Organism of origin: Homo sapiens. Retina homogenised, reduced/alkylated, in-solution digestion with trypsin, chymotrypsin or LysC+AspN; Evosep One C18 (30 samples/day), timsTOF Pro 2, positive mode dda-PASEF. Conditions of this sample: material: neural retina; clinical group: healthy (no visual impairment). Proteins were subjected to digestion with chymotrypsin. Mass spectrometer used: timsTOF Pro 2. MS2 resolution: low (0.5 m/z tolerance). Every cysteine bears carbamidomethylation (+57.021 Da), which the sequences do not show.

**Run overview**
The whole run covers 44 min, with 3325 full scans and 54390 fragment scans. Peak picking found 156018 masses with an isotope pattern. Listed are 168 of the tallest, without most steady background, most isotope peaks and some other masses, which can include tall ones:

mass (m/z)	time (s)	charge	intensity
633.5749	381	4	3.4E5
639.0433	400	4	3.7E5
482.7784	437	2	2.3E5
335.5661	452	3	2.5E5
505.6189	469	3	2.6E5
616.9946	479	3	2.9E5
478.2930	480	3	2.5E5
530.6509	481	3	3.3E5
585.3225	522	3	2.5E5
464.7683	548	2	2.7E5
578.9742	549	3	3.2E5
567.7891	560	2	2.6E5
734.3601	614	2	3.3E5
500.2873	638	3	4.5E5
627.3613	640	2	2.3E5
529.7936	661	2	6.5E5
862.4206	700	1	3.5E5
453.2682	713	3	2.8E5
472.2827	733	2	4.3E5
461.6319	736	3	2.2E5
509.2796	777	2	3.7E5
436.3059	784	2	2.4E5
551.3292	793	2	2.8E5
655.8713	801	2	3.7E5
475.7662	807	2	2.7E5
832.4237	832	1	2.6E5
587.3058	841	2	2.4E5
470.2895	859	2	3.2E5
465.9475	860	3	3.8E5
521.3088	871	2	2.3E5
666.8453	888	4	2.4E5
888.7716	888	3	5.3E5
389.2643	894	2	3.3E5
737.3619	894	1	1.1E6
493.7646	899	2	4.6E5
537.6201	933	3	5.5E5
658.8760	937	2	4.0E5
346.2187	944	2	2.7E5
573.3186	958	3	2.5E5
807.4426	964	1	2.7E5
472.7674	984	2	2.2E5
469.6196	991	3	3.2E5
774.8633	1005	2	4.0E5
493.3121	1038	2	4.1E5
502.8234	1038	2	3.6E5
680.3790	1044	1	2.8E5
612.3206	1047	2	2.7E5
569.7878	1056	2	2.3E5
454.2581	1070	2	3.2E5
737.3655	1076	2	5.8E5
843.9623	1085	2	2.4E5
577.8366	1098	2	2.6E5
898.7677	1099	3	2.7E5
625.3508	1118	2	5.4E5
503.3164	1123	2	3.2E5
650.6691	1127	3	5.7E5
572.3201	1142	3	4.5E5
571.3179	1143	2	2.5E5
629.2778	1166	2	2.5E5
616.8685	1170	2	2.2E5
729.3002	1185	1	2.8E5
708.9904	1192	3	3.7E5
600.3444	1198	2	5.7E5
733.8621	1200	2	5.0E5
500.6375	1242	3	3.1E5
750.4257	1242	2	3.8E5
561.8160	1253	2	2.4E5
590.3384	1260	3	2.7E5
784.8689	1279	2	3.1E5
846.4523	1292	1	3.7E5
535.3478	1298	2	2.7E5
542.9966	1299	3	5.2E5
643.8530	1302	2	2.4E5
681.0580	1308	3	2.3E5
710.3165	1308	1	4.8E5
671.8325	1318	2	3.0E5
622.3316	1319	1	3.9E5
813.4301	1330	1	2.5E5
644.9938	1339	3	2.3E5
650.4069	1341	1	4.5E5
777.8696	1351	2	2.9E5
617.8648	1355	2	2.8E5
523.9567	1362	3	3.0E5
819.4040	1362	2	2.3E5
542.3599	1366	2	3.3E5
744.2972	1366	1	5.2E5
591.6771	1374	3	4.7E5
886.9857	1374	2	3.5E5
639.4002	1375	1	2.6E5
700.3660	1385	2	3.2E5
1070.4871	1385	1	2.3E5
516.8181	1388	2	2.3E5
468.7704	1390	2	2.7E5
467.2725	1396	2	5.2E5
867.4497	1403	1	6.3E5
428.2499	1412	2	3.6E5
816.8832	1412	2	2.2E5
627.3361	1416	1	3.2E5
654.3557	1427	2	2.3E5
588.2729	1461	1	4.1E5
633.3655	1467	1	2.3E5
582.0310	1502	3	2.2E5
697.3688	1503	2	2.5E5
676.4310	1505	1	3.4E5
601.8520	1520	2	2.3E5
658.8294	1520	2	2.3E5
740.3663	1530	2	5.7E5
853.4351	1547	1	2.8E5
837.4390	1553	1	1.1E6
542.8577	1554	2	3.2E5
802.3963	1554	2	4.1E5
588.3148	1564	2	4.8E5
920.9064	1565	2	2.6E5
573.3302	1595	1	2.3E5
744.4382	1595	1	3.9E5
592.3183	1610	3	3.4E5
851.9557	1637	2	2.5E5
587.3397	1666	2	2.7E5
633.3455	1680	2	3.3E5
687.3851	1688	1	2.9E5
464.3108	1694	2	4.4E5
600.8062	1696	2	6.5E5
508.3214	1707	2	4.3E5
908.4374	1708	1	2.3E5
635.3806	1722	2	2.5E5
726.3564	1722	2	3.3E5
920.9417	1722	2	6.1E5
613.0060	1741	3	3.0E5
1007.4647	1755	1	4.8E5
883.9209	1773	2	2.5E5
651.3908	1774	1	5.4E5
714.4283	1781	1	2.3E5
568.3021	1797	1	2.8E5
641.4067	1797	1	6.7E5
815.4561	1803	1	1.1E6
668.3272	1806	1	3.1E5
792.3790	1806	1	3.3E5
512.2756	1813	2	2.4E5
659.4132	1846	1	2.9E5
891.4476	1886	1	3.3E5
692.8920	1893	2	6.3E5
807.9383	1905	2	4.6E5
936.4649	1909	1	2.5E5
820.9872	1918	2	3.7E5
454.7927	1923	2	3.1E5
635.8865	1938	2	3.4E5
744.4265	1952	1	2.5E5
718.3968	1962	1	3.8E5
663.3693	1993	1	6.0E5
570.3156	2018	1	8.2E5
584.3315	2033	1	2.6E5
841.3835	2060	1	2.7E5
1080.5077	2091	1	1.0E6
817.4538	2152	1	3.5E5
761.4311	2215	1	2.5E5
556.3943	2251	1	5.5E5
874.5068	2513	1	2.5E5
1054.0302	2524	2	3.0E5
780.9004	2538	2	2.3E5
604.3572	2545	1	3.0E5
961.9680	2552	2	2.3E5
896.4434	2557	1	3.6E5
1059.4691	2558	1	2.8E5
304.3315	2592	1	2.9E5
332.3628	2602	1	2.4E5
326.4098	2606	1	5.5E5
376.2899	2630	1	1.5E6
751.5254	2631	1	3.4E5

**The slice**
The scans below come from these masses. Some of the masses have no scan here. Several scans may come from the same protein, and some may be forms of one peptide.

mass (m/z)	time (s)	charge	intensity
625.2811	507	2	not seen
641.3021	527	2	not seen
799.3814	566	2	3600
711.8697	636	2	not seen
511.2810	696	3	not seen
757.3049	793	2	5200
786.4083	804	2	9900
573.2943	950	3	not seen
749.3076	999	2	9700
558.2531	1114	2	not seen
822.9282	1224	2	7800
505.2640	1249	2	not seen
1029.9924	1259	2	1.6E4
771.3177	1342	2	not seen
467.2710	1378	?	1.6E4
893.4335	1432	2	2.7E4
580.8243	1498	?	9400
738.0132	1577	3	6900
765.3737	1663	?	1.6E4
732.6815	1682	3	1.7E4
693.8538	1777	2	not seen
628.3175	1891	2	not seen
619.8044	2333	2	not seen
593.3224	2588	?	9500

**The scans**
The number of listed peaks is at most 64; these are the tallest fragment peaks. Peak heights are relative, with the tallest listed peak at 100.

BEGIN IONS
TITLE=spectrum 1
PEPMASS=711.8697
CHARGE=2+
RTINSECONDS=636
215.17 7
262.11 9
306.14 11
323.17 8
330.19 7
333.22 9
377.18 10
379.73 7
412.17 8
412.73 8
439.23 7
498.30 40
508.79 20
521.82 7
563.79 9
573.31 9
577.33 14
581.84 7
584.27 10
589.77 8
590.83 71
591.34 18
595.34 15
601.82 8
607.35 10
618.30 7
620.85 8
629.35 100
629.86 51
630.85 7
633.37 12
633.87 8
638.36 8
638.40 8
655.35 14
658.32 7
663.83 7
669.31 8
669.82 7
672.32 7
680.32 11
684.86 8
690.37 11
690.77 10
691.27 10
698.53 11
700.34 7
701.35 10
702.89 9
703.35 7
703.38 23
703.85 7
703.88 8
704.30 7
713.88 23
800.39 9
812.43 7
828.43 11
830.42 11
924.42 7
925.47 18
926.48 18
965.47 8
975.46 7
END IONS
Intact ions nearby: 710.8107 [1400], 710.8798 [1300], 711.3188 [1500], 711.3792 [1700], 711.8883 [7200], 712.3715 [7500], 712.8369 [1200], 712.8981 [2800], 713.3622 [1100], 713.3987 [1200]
Peak annotations:
498.30	y4
700.34	y6 +SD
828.43	y7 +K
965.47	y8 +H
590.83	y10²⁺ +SK
655.35	y11²⁺ +E
330.19	b3 +IES
595.34	b5 +KH
925.47	b8 +KSD
629.35	b11²⁺ +FGK
333.22	y3-H2O
577.33	b5-H2O
215.17	a2
702.89	precursor-H2O²⁺
Best hit: IESKHKSDFGKF 99%

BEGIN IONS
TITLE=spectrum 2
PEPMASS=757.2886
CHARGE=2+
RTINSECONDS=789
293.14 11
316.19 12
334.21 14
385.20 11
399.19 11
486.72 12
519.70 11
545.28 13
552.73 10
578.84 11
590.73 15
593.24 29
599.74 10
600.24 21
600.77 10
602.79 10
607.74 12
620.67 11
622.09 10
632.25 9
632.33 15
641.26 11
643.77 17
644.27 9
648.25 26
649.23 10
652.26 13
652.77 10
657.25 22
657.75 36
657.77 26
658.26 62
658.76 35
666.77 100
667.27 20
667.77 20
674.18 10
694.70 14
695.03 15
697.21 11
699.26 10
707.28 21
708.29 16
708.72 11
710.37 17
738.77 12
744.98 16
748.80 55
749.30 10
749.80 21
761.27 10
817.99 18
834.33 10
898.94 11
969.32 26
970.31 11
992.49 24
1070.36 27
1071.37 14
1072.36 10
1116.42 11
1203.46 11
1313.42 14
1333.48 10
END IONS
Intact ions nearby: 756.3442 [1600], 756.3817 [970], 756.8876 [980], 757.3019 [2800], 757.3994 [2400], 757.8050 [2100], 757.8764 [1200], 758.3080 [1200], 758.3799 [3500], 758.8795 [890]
Peak annotations:
707.28	y6
969.32	y8 +DM(+15.99)
1070.36	y9 +T
599.74	y10²⁺ +Q
1313.42	y11 +D
657.25	y11²⁺
316.19	b3 +SLD
545.28	b5 +QT
1116.42	b10
1203.46	b11 +S
666.77	b12²⁺ +E
293.14	y2-H2O
970.31	y8 isotope
1071.37	y9 isotope
Best hit: SLDQTDM(+15.99)HGDSEY 99%

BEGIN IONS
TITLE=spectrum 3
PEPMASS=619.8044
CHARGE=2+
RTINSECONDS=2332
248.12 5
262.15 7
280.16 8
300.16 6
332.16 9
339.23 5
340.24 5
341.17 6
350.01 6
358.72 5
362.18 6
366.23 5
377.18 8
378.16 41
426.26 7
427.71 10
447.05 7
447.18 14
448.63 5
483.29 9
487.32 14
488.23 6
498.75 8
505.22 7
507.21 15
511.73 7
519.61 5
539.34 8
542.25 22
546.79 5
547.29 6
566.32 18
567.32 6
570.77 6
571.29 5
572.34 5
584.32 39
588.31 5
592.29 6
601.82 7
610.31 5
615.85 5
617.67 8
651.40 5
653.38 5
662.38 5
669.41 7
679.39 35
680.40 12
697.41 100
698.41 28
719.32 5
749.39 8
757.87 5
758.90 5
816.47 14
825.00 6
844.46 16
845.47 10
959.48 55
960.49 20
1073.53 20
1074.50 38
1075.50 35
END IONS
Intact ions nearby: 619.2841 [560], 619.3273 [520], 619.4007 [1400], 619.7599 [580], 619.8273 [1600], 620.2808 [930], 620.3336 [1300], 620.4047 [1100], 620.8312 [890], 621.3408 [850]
Peak annotations:
280.16	y2 +NF
542.25	y4 +FD
339.23	b3 +(-17.03)-QVK
426.26	b4 +S
483.29	b5 +G
584.32	b6 +T
697.41	b7 +I
844.46	b8 +F
959.48	b9 +D
1073.53	b10 +N
262.15	y2-H2O
377.18	y3-H2O
378.16	y3-NH3
566.32	b6-H2O
679.39	b7-H2O
669.41	a7
816.47	a8
698.41	b7 isotope
845.47	b8 isotope
960.49	b9 isotope
Best hit: (-17.03)-QVKSGTIFDNF 99%

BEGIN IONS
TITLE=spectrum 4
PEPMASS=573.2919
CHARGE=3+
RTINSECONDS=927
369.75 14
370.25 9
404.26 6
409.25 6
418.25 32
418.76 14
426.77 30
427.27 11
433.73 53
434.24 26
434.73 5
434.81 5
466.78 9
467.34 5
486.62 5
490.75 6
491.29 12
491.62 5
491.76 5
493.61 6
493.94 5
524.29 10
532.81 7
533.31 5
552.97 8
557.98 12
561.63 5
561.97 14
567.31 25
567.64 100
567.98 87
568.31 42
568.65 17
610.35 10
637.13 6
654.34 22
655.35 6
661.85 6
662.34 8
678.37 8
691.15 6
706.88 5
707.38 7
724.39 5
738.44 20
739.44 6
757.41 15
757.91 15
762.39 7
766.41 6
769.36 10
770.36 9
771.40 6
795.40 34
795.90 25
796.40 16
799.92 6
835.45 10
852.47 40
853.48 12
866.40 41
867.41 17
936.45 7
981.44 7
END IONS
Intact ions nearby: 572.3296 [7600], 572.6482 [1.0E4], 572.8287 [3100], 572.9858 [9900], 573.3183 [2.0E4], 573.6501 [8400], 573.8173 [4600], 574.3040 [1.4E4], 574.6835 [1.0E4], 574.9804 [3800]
Peak annotations:
491.29	y4
654.34	y5 +Y
769.36	y6 +D
866.40	y7 +P
433.73	y7²⁺
490.75	y8²⁺ +N
795.40	y13²⁺
738.44	b6
369.75	b6²⁺
852.47	b7 +N
426.77	b7²⁺
532.81	b9²⁺ +PD
678.37	b11²⁺ +YK
706.88	b12²⁺ +G
757.41	b13²⁺ +T
567.64	precursor-H2O³⁺
655.35	y5 isotope
739.44	b6 isotope
853.48	b7 isotope
867.41	y7 isotope
Best hit: KPRQIDNPDYKGTW 99%

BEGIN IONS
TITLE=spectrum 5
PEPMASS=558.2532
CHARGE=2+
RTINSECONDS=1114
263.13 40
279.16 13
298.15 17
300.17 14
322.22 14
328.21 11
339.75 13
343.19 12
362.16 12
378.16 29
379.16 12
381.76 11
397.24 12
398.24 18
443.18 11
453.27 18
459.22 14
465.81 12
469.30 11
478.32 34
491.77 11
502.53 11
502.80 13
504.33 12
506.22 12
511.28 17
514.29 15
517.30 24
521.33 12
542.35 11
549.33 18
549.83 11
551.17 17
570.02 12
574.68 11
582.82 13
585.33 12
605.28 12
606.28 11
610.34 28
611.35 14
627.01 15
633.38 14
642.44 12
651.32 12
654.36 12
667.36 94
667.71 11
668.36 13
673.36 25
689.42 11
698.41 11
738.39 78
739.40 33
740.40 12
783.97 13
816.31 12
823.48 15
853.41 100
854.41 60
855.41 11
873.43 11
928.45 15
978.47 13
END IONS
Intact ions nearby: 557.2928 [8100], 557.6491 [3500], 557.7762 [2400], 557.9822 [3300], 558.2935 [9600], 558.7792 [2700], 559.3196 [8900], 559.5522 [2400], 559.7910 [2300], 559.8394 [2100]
Peak annotations:
397.24	y3 +KSY
511.28	y4 +N
610.34	y5 +V
667.36	y6 +G
738.39	y7 +A
853.41	y8 +D
263.13	b2 +DF
378.16	b3 +D
506.22	b5 +AG
605.28	b6 +V
549.33	precursor-H2O²⁺
611.35	y5 isotope
739.40	y7 isotope
854.41	y8 isotope
Best hit: DFDAGVNKSY 99%

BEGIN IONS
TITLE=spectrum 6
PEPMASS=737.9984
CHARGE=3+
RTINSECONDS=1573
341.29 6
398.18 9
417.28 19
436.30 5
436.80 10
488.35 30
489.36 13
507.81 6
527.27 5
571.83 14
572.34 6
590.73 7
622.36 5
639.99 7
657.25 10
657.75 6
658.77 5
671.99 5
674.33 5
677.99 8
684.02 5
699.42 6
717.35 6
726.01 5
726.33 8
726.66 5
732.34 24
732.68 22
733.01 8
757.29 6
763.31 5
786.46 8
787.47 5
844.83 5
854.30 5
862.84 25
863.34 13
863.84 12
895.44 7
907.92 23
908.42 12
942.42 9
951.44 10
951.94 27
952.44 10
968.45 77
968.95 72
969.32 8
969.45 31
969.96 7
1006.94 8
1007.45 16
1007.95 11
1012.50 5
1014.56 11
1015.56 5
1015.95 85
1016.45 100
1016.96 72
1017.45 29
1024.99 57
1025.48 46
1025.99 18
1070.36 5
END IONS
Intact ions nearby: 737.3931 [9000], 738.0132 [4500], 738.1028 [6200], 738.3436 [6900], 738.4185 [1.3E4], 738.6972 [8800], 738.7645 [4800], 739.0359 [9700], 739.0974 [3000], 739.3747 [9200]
Against scan 2, this peptide measures about 698.41 Da heavier. Shared peaks include scan 2's y9 and y11²⁺. Moved by the same mass, divided by the ion's charge: scan 2's b3 to 1014.56 (b9 here), b12²⁺ to 1016.45 (b18²⁺ here).
Peak annotations:
398.18	y3 +SEY
854.30	y7
1070.36	y9 +TD
657.25	y11²⁺ +DQ
757.29	y13²⁺ +SL
862.84	y15²⁺ +PN
341.29	b3 +VKL
488.35	b4 +F
699.42	b6 +PN
786.46	b7 +S
1014.56	b9 +LD
507.81	b9²⁺
571.83	b10²⁺ +Q
622.36	b11²⁺ +T
907.92	b16²⁺
951.94	b17²⁺ +S
1016.45	b18²⁺ +E
942.42	b17-H2O²⁺
1006.94	b18-H2O²⁺
732.34	precursor-H2O³⁺
489.36	b4 isotope
787.47	b7 isotope
1015.56	b9 isotope
Best hit: VKLFPNSLDQTDM(+15.99)HGDSEY 98%

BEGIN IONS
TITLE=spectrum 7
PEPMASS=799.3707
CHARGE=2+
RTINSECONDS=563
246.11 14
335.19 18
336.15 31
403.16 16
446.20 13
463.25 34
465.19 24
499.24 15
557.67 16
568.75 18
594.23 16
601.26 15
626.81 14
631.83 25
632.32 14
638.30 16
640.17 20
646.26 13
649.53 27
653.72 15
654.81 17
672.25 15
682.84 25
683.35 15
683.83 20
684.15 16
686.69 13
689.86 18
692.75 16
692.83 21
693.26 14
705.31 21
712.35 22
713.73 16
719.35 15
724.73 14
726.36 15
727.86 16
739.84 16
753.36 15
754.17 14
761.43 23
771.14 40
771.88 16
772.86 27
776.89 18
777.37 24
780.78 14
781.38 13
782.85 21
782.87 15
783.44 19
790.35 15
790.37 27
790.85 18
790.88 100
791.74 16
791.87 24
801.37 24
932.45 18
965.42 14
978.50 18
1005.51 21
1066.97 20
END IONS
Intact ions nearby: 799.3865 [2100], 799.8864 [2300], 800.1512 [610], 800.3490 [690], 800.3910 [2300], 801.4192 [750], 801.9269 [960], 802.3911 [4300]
Peak annotations:
335.19	y3 +TSQ
463.25	y4 +Q
761.43	y7 +KGL
336.15	b3 +YGD
465.19	b4 +E
594.23	b5 +E
965.42	b8 +KDK
446.20	y4-NH3
705.31	b6-NH3
1005.51	b9-NH3
790.37	precursor-H2O²⁺
Best hit: YGDEEKDKGLQTSQ 99%

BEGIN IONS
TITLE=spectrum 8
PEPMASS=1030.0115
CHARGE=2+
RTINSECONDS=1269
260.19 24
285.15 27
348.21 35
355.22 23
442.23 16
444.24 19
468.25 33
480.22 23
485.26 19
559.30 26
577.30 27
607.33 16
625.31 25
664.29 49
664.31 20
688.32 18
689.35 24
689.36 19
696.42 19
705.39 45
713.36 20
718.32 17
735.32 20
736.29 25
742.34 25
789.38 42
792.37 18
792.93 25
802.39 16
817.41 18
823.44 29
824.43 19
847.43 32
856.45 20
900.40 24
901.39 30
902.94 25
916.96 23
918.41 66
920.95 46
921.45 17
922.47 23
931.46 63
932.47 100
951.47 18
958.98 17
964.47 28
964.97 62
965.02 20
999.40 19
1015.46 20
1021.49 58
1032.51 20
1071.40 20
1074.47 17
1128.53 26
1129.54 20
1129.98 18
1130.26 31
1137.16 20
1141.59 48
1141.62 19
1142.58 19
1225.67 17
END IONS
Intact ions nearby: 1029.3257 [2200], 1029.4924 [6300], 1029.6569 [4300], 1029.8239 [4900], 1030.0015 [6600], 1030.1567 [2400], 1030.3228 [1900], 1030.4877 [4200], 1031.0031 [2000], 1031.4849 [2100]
Peak annotations:
348.21	y3 +ESL
577.30	y5 +TQ
705.39	y6 +K
931.46	y8 +PE
1141.59	y10 +PL
958.98	y18²⁺
688.32	b8
789.38	b9 +T
918.41	b10 +E
1015.46	b11 +P
1128.53	b12 +L
1225.67	b13 +P
920.95	b18²⁺
817.41	y7-NH3
468.25	b6-H2O
900.40	b10-H2O
901.39	b10-NH3
559.30	a7 or y5-H2O
1021.49	precursor-H2O²⁺
1129.54	b12 isotope
Best hit: AANASATTTEPLPEKTQESL 99%

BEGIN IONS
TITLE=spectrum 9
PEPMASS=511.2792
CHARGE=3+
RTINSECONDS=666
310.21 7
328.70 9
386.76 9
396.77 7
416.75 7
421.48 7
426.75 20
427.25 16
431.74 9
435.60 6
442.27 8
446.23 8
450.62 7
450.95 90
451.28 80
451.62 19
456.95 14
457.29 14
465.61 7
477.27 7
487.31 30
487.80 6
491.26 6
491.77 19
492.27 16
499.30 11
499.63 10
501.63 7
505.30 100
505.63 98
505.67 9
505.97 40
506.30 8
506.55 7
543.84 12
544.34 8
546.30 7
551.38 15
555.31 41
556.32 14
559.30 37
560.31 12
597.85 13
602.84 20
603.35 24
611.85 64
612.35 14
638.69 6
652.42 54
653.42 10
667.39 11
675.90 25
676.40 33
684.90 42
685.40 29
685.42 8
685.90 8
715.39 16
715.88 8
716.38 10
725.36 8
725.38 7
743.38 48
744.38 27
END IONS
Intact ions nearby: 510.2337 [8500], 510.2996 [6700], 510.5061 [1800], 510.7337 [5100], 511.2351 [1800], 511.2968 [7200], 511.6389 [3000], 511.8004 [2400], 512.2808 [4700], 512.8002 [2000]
Peak annotations:
310.21	y2 +KY
551.38	y4 +KI
652.42	y5 +T
487.31	y8²⁺ +PSH
543.84	y9²⁺ +L
446.23	b4
559.30	b5 +L
328.70	b6²⁺ +P
743.38	b7 +S
491.26	b9²⁺ +HT
555.31	b10²⁺ +K
611.85	b11²⁺ +I
675.90	b12²⁺ +K
450.95	b12³⁺
725.36	b7-H2O
505.30	precursor-H2O³⁺
560.31	b5 isotope
653.42	y5 isotope
744.38	b7 isotope
Best hit: SSRDLPSHTKIKY 99%

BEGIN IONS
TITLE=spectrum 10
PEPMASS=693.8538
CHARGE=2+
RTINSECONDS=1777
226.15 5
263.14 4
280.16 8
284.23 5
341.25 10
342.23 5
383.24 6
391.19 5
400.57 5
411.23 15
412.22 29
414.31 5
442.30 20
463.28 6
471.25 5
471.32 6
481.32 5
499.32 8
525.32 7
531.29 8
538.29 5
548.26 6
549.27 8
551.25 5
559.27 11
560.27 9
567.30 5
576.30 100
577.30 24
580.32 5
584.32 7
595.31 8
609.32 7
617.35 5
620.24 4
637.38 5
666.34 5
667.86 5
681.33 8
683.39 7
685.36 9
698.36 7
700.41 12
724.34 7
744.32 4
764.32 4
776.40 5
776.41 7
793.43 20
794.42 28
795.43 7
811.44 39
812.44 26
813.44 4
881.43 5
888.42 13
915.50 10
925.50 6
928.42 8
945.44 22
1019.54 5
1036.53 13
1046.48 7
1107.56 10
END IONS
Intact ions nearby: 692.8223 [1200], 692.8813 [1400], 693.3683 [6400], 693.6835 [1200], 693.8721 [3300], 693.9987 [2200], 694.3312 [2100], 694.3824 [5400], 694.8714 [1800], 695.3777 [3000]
Peak annotations:
280.16	y2 +NF
576.30	y5 +PQA
888.42	y8 +PSQ
945.44	y9 +G
1046.48	y10 +T
341.25	b3 +LNL
442.30	b4 +T
499.32	b5 +G
683.39	b7 +PS
811.44	b8 +Q
1036.53	b10 +PQ
1107.56	b11 +A
263.14	y2-NH3
559.27	y5-NH3
928.42	y9-NH3
481.32	b5-H2O
666.34	b7-NH3
793.43	b8-H2O
794.42	b8-NH3
1019.54	b10-NH3
414.31	a4
471.32	a5
577.30	y5 isotope
795.43	b8-NH3 isotope
Best hit: LNLTGPSQPQANF 99%

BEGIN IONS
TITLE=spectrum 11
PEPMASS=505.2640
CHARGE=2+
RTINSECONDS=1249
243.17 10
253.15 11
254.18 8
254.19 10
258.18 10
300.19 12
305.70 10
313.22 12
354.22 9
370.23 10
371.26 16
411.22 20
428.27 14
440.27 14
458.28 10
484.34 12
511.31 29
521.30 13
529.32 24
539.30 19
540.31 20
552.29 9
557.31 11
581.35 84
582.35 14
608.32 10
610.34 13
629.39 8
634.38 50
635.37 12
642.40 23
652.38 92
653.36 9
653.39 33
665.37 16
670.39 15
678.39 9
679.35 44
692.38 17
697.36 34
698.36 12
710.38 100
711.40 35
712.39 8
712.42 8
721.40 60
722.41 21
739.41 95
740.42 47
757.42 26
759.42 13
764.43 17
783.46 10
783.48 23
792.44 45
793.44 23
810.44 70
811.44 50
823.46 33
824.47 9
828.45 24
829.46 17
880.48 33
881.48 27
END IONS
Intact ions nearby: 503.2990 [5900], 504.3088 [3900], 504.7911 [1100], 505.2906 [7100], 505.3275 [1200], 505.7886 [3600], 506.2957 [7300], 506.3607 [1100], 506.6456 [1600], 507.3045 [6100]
Peak annotations:
253.15	y2 +AY
581.35	y5 +KIS
710.38	y6 +E
823.46	y7 +L
880.48	y8 +G
300.19	b3 +EGL
557.31	b5 +EK
670.39	b6 +I
757.42	b7 +S
828.45	b8 +A
692.38	y6-H2O
411.22	b4-H2O
539.30	b5-H2O
540.31	b5-NH3
652.38	b6-H2O
739.41	b7-H2O
810.44	b8-H2O
582.35	y5 isotope
711.40	y6 isotope
740.42	b7-H2O isotope
824.47	y7 isotope
Best hit: EGLEKISAY 99%

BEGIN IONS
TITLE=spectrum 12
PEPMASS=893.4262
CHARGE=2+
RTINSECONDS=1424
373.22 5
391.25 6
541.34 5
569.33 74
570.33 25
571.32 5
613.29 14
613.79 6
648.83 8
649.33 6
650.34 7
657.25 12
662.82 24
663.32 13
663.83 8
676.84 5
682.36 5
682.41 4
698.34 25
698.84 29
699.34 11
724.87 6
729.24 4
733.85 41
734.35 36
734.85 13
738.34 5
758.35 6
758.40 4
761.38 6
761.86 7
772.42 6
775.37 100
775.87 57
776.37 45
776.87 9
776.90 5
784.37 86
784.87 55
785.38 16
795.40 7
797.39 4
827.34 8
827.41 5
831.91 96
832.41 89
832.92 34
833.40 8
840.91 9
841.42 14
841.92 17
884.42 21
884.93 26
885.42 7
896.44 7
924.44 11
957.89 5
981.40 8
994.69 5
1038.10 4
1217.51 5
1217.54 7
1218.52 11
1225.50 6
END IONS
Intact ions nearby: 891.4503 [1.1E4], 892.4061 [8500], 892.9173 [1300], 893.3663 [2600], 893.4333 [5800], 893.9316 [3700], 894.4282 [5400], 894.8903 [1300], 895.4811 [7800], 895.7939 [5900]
Peak annotations:
391.25	y4
1217.54	y12
569.33	b5
795.40	b7 +PE
924.44	b8 +E
981.40	b9 +G
1225.50	b11 +ED
613.29	b11²⁺
662.82	b12²⁺ +V
733.85	b14²⁺ +AA
784.37	b15²⁺ +T
840.91	b16²⁺ +I
649.33	b6-NH3
541.34	a5
896.44	a8
884.42	precursor-H2O²⁺
570.33	b5 isotope
Best hit: RTDPVPEEGEDVAATIS 99%

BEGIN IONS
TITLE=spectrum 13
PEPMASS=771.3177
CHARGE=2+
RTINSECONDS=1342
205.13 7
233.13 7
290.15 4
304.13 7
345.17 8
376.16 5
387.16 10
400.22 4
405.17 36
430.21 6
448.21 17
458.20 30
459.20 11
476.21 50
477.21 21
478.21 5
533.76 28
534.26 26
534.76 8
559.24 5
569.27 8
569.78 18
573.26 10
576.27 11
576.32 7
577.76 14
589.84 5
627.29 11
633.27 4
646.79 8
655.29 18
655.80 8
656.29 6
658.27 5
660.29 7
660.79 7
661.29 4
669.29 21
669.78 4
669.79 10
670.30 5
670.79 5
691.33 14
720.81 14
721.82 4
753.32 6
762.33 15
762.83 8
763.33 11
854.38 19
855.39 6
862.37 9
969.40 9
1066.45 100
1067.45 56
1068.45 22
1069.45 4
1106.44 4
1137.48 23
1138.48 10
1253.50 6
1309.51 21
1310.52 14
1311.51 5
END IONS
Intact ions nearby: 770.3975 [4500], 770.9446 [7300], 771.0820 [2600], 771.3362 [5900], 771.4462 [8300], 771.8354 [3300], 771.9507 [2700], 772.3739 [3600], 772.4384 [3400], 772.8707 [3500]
Peak annotations:
576.27	y4
691.33	y5 +D
854.38	y6 +Y
969.40	y7 +D
1066.45	y8 +P
533.76	y8²⁺
1137.48	y9 +A
569.27	y9²⁺
1309.51	y11 +GD
655.29	y11²⁺
720.81	y12²⁺ +M
233.13	b2 +TM
290.15	b3 +G
405.17	b4 +D
476.21	b5 +A
573.26	b6 +P
669.29	b12²⁺
559.24	y4-NH3
387.16	b4-H2O
458.20	b5-H2O
448.21	a5
762.33	precursor-H2O²⁺
459.20	b5-H2O isotope
477.21	b5 isotope
855.39	y6 isotope
1067.45	y8 isotope
1138.48	y9 isotope
1310.52	y11 isotope
Best hit: TMGDAPDYDRSQW 99%

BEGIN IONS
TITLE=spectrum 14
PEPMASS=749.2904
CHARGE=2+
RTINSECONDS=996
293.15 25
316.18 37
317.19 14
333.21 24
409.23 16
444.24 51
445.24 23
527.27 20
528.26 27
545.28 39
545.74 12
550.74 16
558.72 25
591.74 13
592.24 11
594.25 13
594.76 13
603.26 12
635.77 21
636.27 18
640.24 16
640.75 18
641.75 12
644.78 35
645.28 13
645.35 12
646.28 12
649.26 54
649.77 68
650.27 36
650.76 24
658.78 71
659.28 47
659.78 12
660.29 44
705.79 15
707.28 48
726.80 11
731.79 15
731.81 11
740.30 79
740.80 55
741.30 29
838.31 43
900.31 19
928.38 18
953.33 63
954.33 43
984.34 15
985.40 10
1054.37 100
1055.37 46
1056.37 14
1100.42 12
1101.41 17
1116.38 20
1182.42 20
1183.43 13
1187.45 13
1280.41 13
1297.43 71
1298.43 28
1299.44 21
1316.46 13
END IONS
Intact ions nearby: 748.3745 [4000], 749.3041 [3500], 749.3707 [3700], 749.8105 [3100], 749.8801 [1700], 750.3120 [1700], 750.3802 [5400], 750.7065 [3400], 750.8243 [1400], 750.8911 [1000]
Against scan 2, the neutral mass is about 16.00 Da lighter. Shared peaks include scan 2's b3, b5 and y6. Moved by the same mass, divided by the ion's charge: scan 2's b10 to 1100.42, b11 to 1187.45, b12²⁺ to 658.78, y8 to 953.33, y9 to 1054.37.
Peak annotations:
707.28	y6
838.31	y7 +M
953.33	y8 +D
1054.37	y9 +T
1182.42	y10 +Q
591.74	y10²⁺
1297.43	y11 +D
649.26	y11²⁺
705.79	y12²⁺ +L
316.18	b3 +SLD
444.24	b4 +Q
545.28	b5 +T
928.38	b8 +DMH
1100.42	b10 +GD
550.74	b10²⁺
1187.45	b11 +S
594.25	b11²⁺
1316.46	b12 +E
658.78	b12²⁺
293.15	y2-H2O
1280.41	y11-NH3
527.27	b5-H2O
528.26	b5-NH3
740.30	precursor-H2O²⁺
954.33	y8 isotope
1055.37	y9 isotope
1183.43	y10 isotope
1298.43	y11 isotope
Best hit: SLDQTDMHGDSEY 99%

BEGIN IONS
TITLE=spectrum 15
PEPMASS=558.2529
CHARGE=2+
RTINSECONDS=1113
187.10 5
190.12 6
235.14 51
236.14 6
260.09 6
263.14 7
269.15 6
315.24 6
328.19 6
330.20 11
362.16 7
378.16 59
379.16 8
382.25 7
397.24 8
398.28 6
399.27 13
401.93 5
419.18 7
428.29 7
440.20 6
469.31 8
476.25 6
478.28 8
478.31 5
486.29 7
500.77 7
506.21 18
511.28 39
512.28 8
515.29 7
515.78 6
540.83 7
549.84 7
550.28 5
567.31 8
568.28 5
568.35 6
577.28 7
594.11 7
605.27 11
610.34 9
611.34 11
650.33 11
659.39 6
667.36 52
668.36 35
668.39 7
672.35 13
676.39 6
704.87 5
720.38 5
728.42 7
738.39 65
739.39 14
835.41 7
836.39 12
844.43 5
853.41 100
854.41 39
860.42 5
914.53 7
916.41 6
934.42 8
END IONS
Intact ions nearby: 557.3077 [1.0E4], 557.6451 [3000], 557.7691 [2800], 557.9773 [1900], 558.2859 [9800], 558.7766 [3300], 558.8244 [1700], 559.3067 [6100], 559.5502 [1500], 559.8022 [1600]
Same precursor as scan 5 and at about the same time. Recurring here: that scan's b5, b6, y3, y4, y5, y6, y7 and y8.
Peak annotations:
269.15	y2 +SY
397.24	y3 +K
511.28	y4 +N
610.34	y5 +V
667.36	y6 +G
738.39	y7 +A
853.41	y8 +D
500.77	y9²⁺ +F
263.14	b2 +DF
378.16	b3 +D
506.21	b5 +AG
605.27	b6 +V
934.42	b9 +NKS
650.33	y6-NH3
720.38	y7-H2O
835.41	y8-H2O
836.39	y8-NH3
916.41	b9-H2O
235.14	a2
478.28	a5
577.28	a6
512.28	y4 isotope
739.39	y7 isotope
854.41	y8 isotope
Best hit: DFDAGVNKSY 99%

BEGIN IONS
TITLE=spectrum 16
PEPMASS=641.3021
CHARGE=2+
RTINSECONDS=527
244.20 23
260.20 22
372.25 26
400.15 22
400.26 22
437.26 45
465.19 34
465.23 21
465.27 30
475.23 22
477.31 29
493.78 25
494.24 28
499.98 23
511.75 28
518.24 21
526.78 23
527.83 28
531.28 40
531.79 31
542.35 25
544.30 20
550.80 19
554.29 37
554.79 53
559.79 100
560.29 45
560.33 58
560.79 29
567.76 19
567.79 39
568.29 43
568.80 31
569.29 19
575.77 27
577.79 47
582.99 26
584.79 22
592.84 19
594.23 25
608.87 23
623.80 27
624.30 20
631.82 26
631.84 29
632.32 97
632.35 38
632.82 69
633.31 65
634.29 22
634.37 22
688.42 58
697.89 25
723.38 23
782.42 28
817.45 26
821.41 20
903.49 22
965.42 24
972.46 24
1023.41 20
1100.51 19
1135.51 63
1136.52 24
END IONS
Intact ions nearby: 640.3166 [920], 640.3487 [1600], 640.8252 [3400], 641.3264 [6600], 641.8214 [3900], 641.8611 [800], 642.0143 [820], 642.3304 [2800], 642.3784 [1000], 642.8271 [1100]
Relative to scan 7, this peptide measures about 316.14 Da lighter. The peaks in common include that scan's b4, b5 and b8.
Peak annotations:
260.20	y2 +LQ
560.33	y5 +DKG
688.42	y6 +K
817.45	y7 +E
531.28	y9²⁺ +DE
559.79	y10²⁺ +G
465.19	b4
594.23	b5 +E
965.42	b8 +KDK
1135.51	b10 +GL
568.29	b10²⁺
542.35	y5-H2O
1100.51	y10-H2O
632.32	precursor-H2O²⁺
1136.52	b10 isotope
Best hit: YGDEEKDKGLQ 99%

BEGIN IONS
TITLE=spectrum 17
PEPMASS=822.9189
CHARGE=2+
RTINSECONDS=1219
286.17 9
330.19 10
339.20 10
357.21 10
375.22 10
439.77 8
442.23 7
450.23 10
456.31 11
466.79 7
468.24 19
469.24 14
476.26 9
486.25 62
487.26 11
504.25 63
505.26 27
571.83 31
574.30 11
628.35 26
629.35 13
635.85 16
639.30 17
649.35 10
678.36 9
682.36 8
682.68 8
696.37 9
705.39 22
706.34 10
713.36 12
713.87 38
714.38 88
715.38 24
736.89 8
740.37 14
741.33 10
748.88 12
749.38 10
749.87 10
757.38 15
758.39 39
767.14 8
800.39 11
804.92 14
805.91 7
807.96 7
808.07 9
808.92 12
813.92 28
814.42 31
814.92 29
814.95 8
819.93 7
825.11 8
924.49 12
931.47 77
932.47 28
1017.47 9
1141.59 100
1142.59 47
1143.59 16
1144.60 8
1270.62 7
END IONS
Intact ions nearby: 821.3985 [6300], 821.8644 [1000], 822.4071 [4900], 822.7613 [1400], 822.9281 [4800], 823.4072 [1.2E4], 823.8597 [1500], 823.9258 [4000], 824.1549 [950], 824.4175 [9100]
Compared with scan 8, the neutral mass is about 414.19 Da lighter. Recurring here: that scan's y6, y8 and y10. Shifted by that mass, divided by the ion's charge: that scan's b9 to 375.22 (b4 here), b10 to 504.25 (b5 here), b12 to 714.38 (b7 here), b18²⁺ to 713.87 (b13²⁺ here).
Peak annotations:
476.26	y4
705.39	y6 +KT
931.47	y8 +PE
1141.59	y10 +PL
1270.62	y11 +E
635.85	y11²⁺
736.89	y13²⁺ +TT
375.22	b4
504.25	b5 +E
714.38	b7 +PL
649.35	b12²⁺
713.87	b13²⁺ +E
757.38	b14²⁺ +S
330.19	y3-H2O
357.21	b4-H2O
486.25	b5-H2O
696.37	b7-H2O
813.92	precursor-H2O²⁺
487.26	b5-H2O isotope
505.26	b5 isotope
706.34	y6 isotope
715.38	b7 isotope
932.47	y8 isotope
1142.59	y10 isotope
Best hit: ATTTEPLPEKTQESL 99%

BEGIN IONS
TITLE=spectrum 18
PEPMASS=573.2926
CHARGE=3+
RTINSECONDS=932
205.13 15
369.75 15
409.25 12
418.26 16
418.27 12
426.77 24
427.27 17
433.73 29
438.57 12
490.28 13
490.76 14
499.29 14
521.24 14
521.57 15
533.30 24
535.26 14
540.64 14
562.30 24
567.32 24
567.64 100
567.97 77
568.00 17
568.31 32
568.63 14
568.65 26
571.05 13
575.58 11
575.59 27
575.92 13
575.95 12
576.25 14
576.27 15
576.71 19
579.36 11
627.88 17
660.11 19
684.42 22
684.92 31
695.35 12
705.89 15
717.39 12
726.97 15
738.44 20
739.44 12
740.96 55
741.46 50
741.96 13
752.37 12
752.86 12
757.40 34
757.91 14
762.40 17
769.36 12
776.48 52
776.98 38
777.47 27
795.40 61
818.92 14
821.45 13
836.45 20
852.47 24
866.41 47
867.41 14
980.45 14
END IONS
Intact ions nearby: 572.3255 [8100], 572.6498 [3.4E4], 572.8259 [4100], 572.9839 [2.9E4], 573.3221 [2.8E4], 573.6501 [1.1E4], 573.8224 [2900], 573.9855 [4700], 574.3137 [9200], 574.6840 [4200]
Same precursor as scan 4 and at about the same time. Recurring here: scan 4's b7, b7²⁺, b13²⁺, y6, y7, y7²⁺, y8²⁺ and y13²⁺.
Peak annotations:
205.13	y1 +W
769.36	y6
866.41	y7 +P
433.73	y7²⁺
980.45	y8 +N
490.76	y8²⁺
795.40	y13²⁺
738.44	b6
369.75	b6²⁺
852.47	b7 +N
426.77	b7²⁺
757.40	b13²⁺
752.37	y6-NH3
567.64	precursor-H2O³⁺
739.44	b6 isotope
867.41	y7 isotope
Best hit: KPRQIDNPDYKGTW 90%

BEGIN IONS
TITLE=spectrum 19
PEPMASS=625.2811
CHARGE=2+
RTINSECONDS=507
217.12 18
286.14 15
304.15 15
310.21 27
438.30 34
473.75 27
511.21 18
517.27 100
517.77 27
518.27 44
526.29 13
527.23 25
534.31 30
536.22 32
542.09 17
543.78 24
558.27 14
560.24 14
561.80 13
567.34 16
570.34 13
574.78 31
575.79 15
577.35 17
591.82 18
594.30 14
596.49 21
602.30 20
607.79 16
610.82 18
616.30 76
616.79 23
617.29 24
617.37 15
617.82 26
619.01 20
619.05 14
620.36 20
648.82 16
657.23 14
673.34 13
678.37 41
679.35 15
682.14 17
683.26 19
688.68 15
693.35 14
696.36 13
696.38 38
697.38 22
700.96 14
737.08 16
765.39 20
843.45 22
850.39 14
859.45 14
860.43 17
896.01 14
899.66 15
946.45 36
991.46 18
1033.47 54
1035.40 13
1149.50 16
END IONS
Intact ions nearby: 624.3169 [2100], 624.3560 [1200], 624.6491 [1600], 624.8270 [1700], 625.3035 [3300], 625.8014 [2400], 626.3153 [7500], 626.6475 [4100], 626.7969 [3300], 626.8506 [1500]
Peak annotations:
310.21	y2 +KY
438.30	y3 +K
567.34	y4 +E
696.38	y5 +E
859.45	y6 +Y
946.45	y7 +S
473.75	y7²⁺
1033.47	y8 +S
517.27	y8²⁺
574.78	y9²⁺ +D
217.12	b2 +TD
304.15	b3 +S
683.26	b6 +SYE
286.14	b3-H2O
536.22	b5-H2O
616.30	precursor-H2O²⁺
697.38	y5 isotope
Best hit: TDSSYEEKKY 99%

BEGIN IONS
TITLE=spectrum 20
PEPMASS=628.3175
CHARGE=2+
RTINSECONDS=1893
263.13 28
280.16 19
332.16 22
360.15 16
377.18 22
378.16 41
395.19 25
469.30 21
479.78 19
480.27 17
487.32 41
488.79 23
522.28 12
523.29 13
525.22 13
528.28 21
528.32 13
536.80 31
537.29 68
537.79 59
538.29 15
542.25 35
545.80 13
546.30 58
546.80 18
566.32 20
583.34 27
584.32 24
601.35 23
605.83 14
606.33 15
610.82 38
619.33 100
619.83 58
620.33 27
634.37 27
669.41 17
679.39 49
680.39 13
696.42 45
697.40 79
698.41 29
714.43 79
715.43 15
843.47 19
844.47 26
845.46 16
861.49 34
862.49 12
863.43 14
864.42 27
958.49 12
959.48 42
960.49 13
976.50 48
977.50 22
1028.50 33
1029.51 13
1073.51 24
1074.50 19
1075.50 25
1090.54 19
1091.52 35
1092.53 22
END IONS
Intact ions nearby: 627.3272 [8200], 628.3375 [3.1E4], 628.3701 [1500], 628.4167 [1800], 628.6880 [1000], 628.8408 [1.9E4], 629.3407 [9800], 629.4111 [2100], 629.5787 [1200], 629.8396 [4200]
Against scan 3, this peptide measures about 17.03 Da heavier. Shared peaks include that scan's y2 and y4. Moved by the same mass: that scan's b6 to 601.35, b7 to 714.43, b8 to 861.49, b9 to 976.50, b10 to 1090.54.
Peak annotations:
280.16	y2 +NF
395.19	y3 +D
542.25	y4 +F
1028.50	y9
601.35	b6
714.43	b7 +I
861.49	b8 +F
976.50	b9 +D
1090.54	b10 +N
263.13	y2-NH3
377.18	y3-H2O
378.16	y3-NH3
525.22	y4-NH3
583.34	b6-H2O
696.42	b7-H2O
697.40	b7-NH3
843.47	b8-H2O
844.47	b8-NH3
958.49	b9-H2O
959.48	b9-NH3
1073.51	b10-NH3
619.33	precursor-H2O²⁺
698.41	b7-NH3 isotope
715.43	b7 isotope
845.46	b8-NH3 isotope
862.49	b8 isotope
960.49	b9-NH3 isotope
977.50	b9 isotope
1029.51	y9 isotope
1074.50	b10-NH3 isotope
Best hit: QVKSGTIFDNF 99%

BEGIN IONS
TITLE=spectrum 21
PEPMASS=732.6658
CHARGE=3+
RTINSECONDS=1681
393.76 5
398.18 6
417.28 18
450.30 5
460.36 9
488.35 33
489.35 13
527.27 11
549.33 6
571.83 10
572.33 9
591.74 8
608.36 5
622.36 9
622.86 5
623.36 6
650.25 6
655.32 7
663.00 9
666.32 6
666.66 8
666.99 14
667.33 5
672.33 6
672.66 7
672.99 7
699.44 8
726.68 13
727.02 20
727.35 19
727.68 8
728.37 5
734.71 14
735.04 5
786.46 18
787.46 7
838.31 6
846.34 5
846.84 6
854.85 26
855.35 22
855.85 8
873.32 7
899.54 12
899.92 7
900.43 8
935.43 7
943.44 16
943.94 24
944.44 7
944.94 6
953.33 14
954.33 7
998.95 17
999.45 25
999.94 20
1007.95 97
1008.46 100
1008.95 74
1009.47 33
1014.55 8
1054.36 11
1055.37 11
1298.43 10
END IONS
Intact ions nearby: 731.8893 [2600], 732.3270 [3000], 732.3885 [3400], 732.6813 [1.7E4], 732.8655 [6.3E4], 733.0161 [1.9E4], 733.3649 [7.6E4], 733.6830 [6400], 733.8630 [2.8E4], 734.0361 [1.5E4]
Against scan 6, the neutral mass is about 16.00 Da lighter. Shared peaks include that scan's b4, b6, b7, b9, b10²⁺, b11²⁺ and y3. Shifted by that mass, divided by the ion's charge: that scan's b16²⁺ to 899.92, b17²⁺ to 943.94, b18²⁺ to 1008.46, y7 to 838.31, y9 to 1054.36.
Peak annotations:
398.18	y3 +SEY
838.31	y7
953.33	y8 +D
1054.36	y9 +T
591.74	y10²⁺ +Q
854.85	y15²⁺
488.35	b4
699.44	b6 +PN
786.46	b7 +S
393.76	b7²⁺
899.54	b8 +L
450.30	b8²⁺
1014.55	b9 +D
571.83	b10²⁺ +Q
622.36	b11²⁺ +T
899.92	b16²⁺
943.94	b17²⁺ +S
1008.46	b18²⁺ +E
998.95	b18-H2O²⁺
460.36	a4
727.02	precursor-H2O³⁺
489.35	b4 isotope
787.46	b7 isotope
954.33	y8 isotope
Best hit: VKLFPNSLDQTDMHGDSEY 99%

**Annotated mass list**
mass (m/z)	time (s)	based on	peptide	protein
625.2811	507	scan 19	TDSSYEEKKY	GSTM2 (or a close relative)
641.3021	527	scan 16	YGDEEKDKGLQ	CALR
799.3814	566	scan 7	YGDEEKDKGLQTSQ	CALR
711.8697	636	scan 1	IESKHKSDFGKF	CALR
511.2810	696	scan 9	SSRDLPSHTKIKY	CWC15
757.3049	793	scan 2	SLDQTDM(+15.99)HGDSEY	CALR
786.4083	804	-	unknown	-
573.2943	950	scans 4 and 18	KPRQIDNPDYKGTW	CALR
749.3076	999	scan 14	SLDQTDMHGDSEY	CALR
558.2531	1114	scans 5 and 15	DFDAGVNKSY	TPD52
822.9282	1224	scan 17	ATTTEPLPEKTQESL	TPD52
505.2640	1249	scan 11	EGLEKISAY	GSTM2 (or a close relative)
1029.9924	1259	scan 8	AANASATTTEPLPEKTQESL	TPD52
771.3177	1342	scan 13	TMGDAPDYDRSQW	GSTM2 (or a close relative)
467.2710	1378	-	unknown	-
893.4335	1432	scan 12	RTDPVPEEGEDVAATIS	TPD52
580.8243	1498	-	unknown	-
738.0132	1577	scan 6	VKLFPNSLDQTDM(+15.99)HGDSEY	CALR
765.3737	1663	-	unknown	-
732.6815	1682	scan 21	VKLFPNSLDQTDMHGDSEY	CALR
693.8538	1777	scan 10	LNLTGPSQPQANF	CWC15
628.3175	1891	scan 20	QVKSGTIFDNF	CALR
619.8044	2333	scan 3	(-17.03)-QVKSGTIFDNF	CALR
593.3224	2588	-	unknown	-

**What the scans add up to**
- Scans 1, 2, 3, 4, 6, 7, 14, 16, 18, 20 and 21: 7 peptides of Calreticulin (CALR, P27797). These scans cover residues 38-49, 57-70, 110-128, 276-289 and 320-330 of its 417 residues.
- Scans 5, 8, 12, 15 and 17: 4 peptides of Tumor protein D52 (TPD52, P55327). These scans cover residues 17-26, 50-66 and 205-224 of its 224 residues.
- Scans 9 and 10: 2 peptides of Spliceosome-associated protein CWC15 homolog (CWC15, Q9P013). These scans cover residues 31-43 and 170-182 of its 229 residues.
- Scans 11, 13 and 19: 3 peptides of Glutathione S-transferase Mu 2 (GSTM2, P28161). These scans cover residues 24-46 and 189-197 of its 218 residues. Each could also come from a close relative.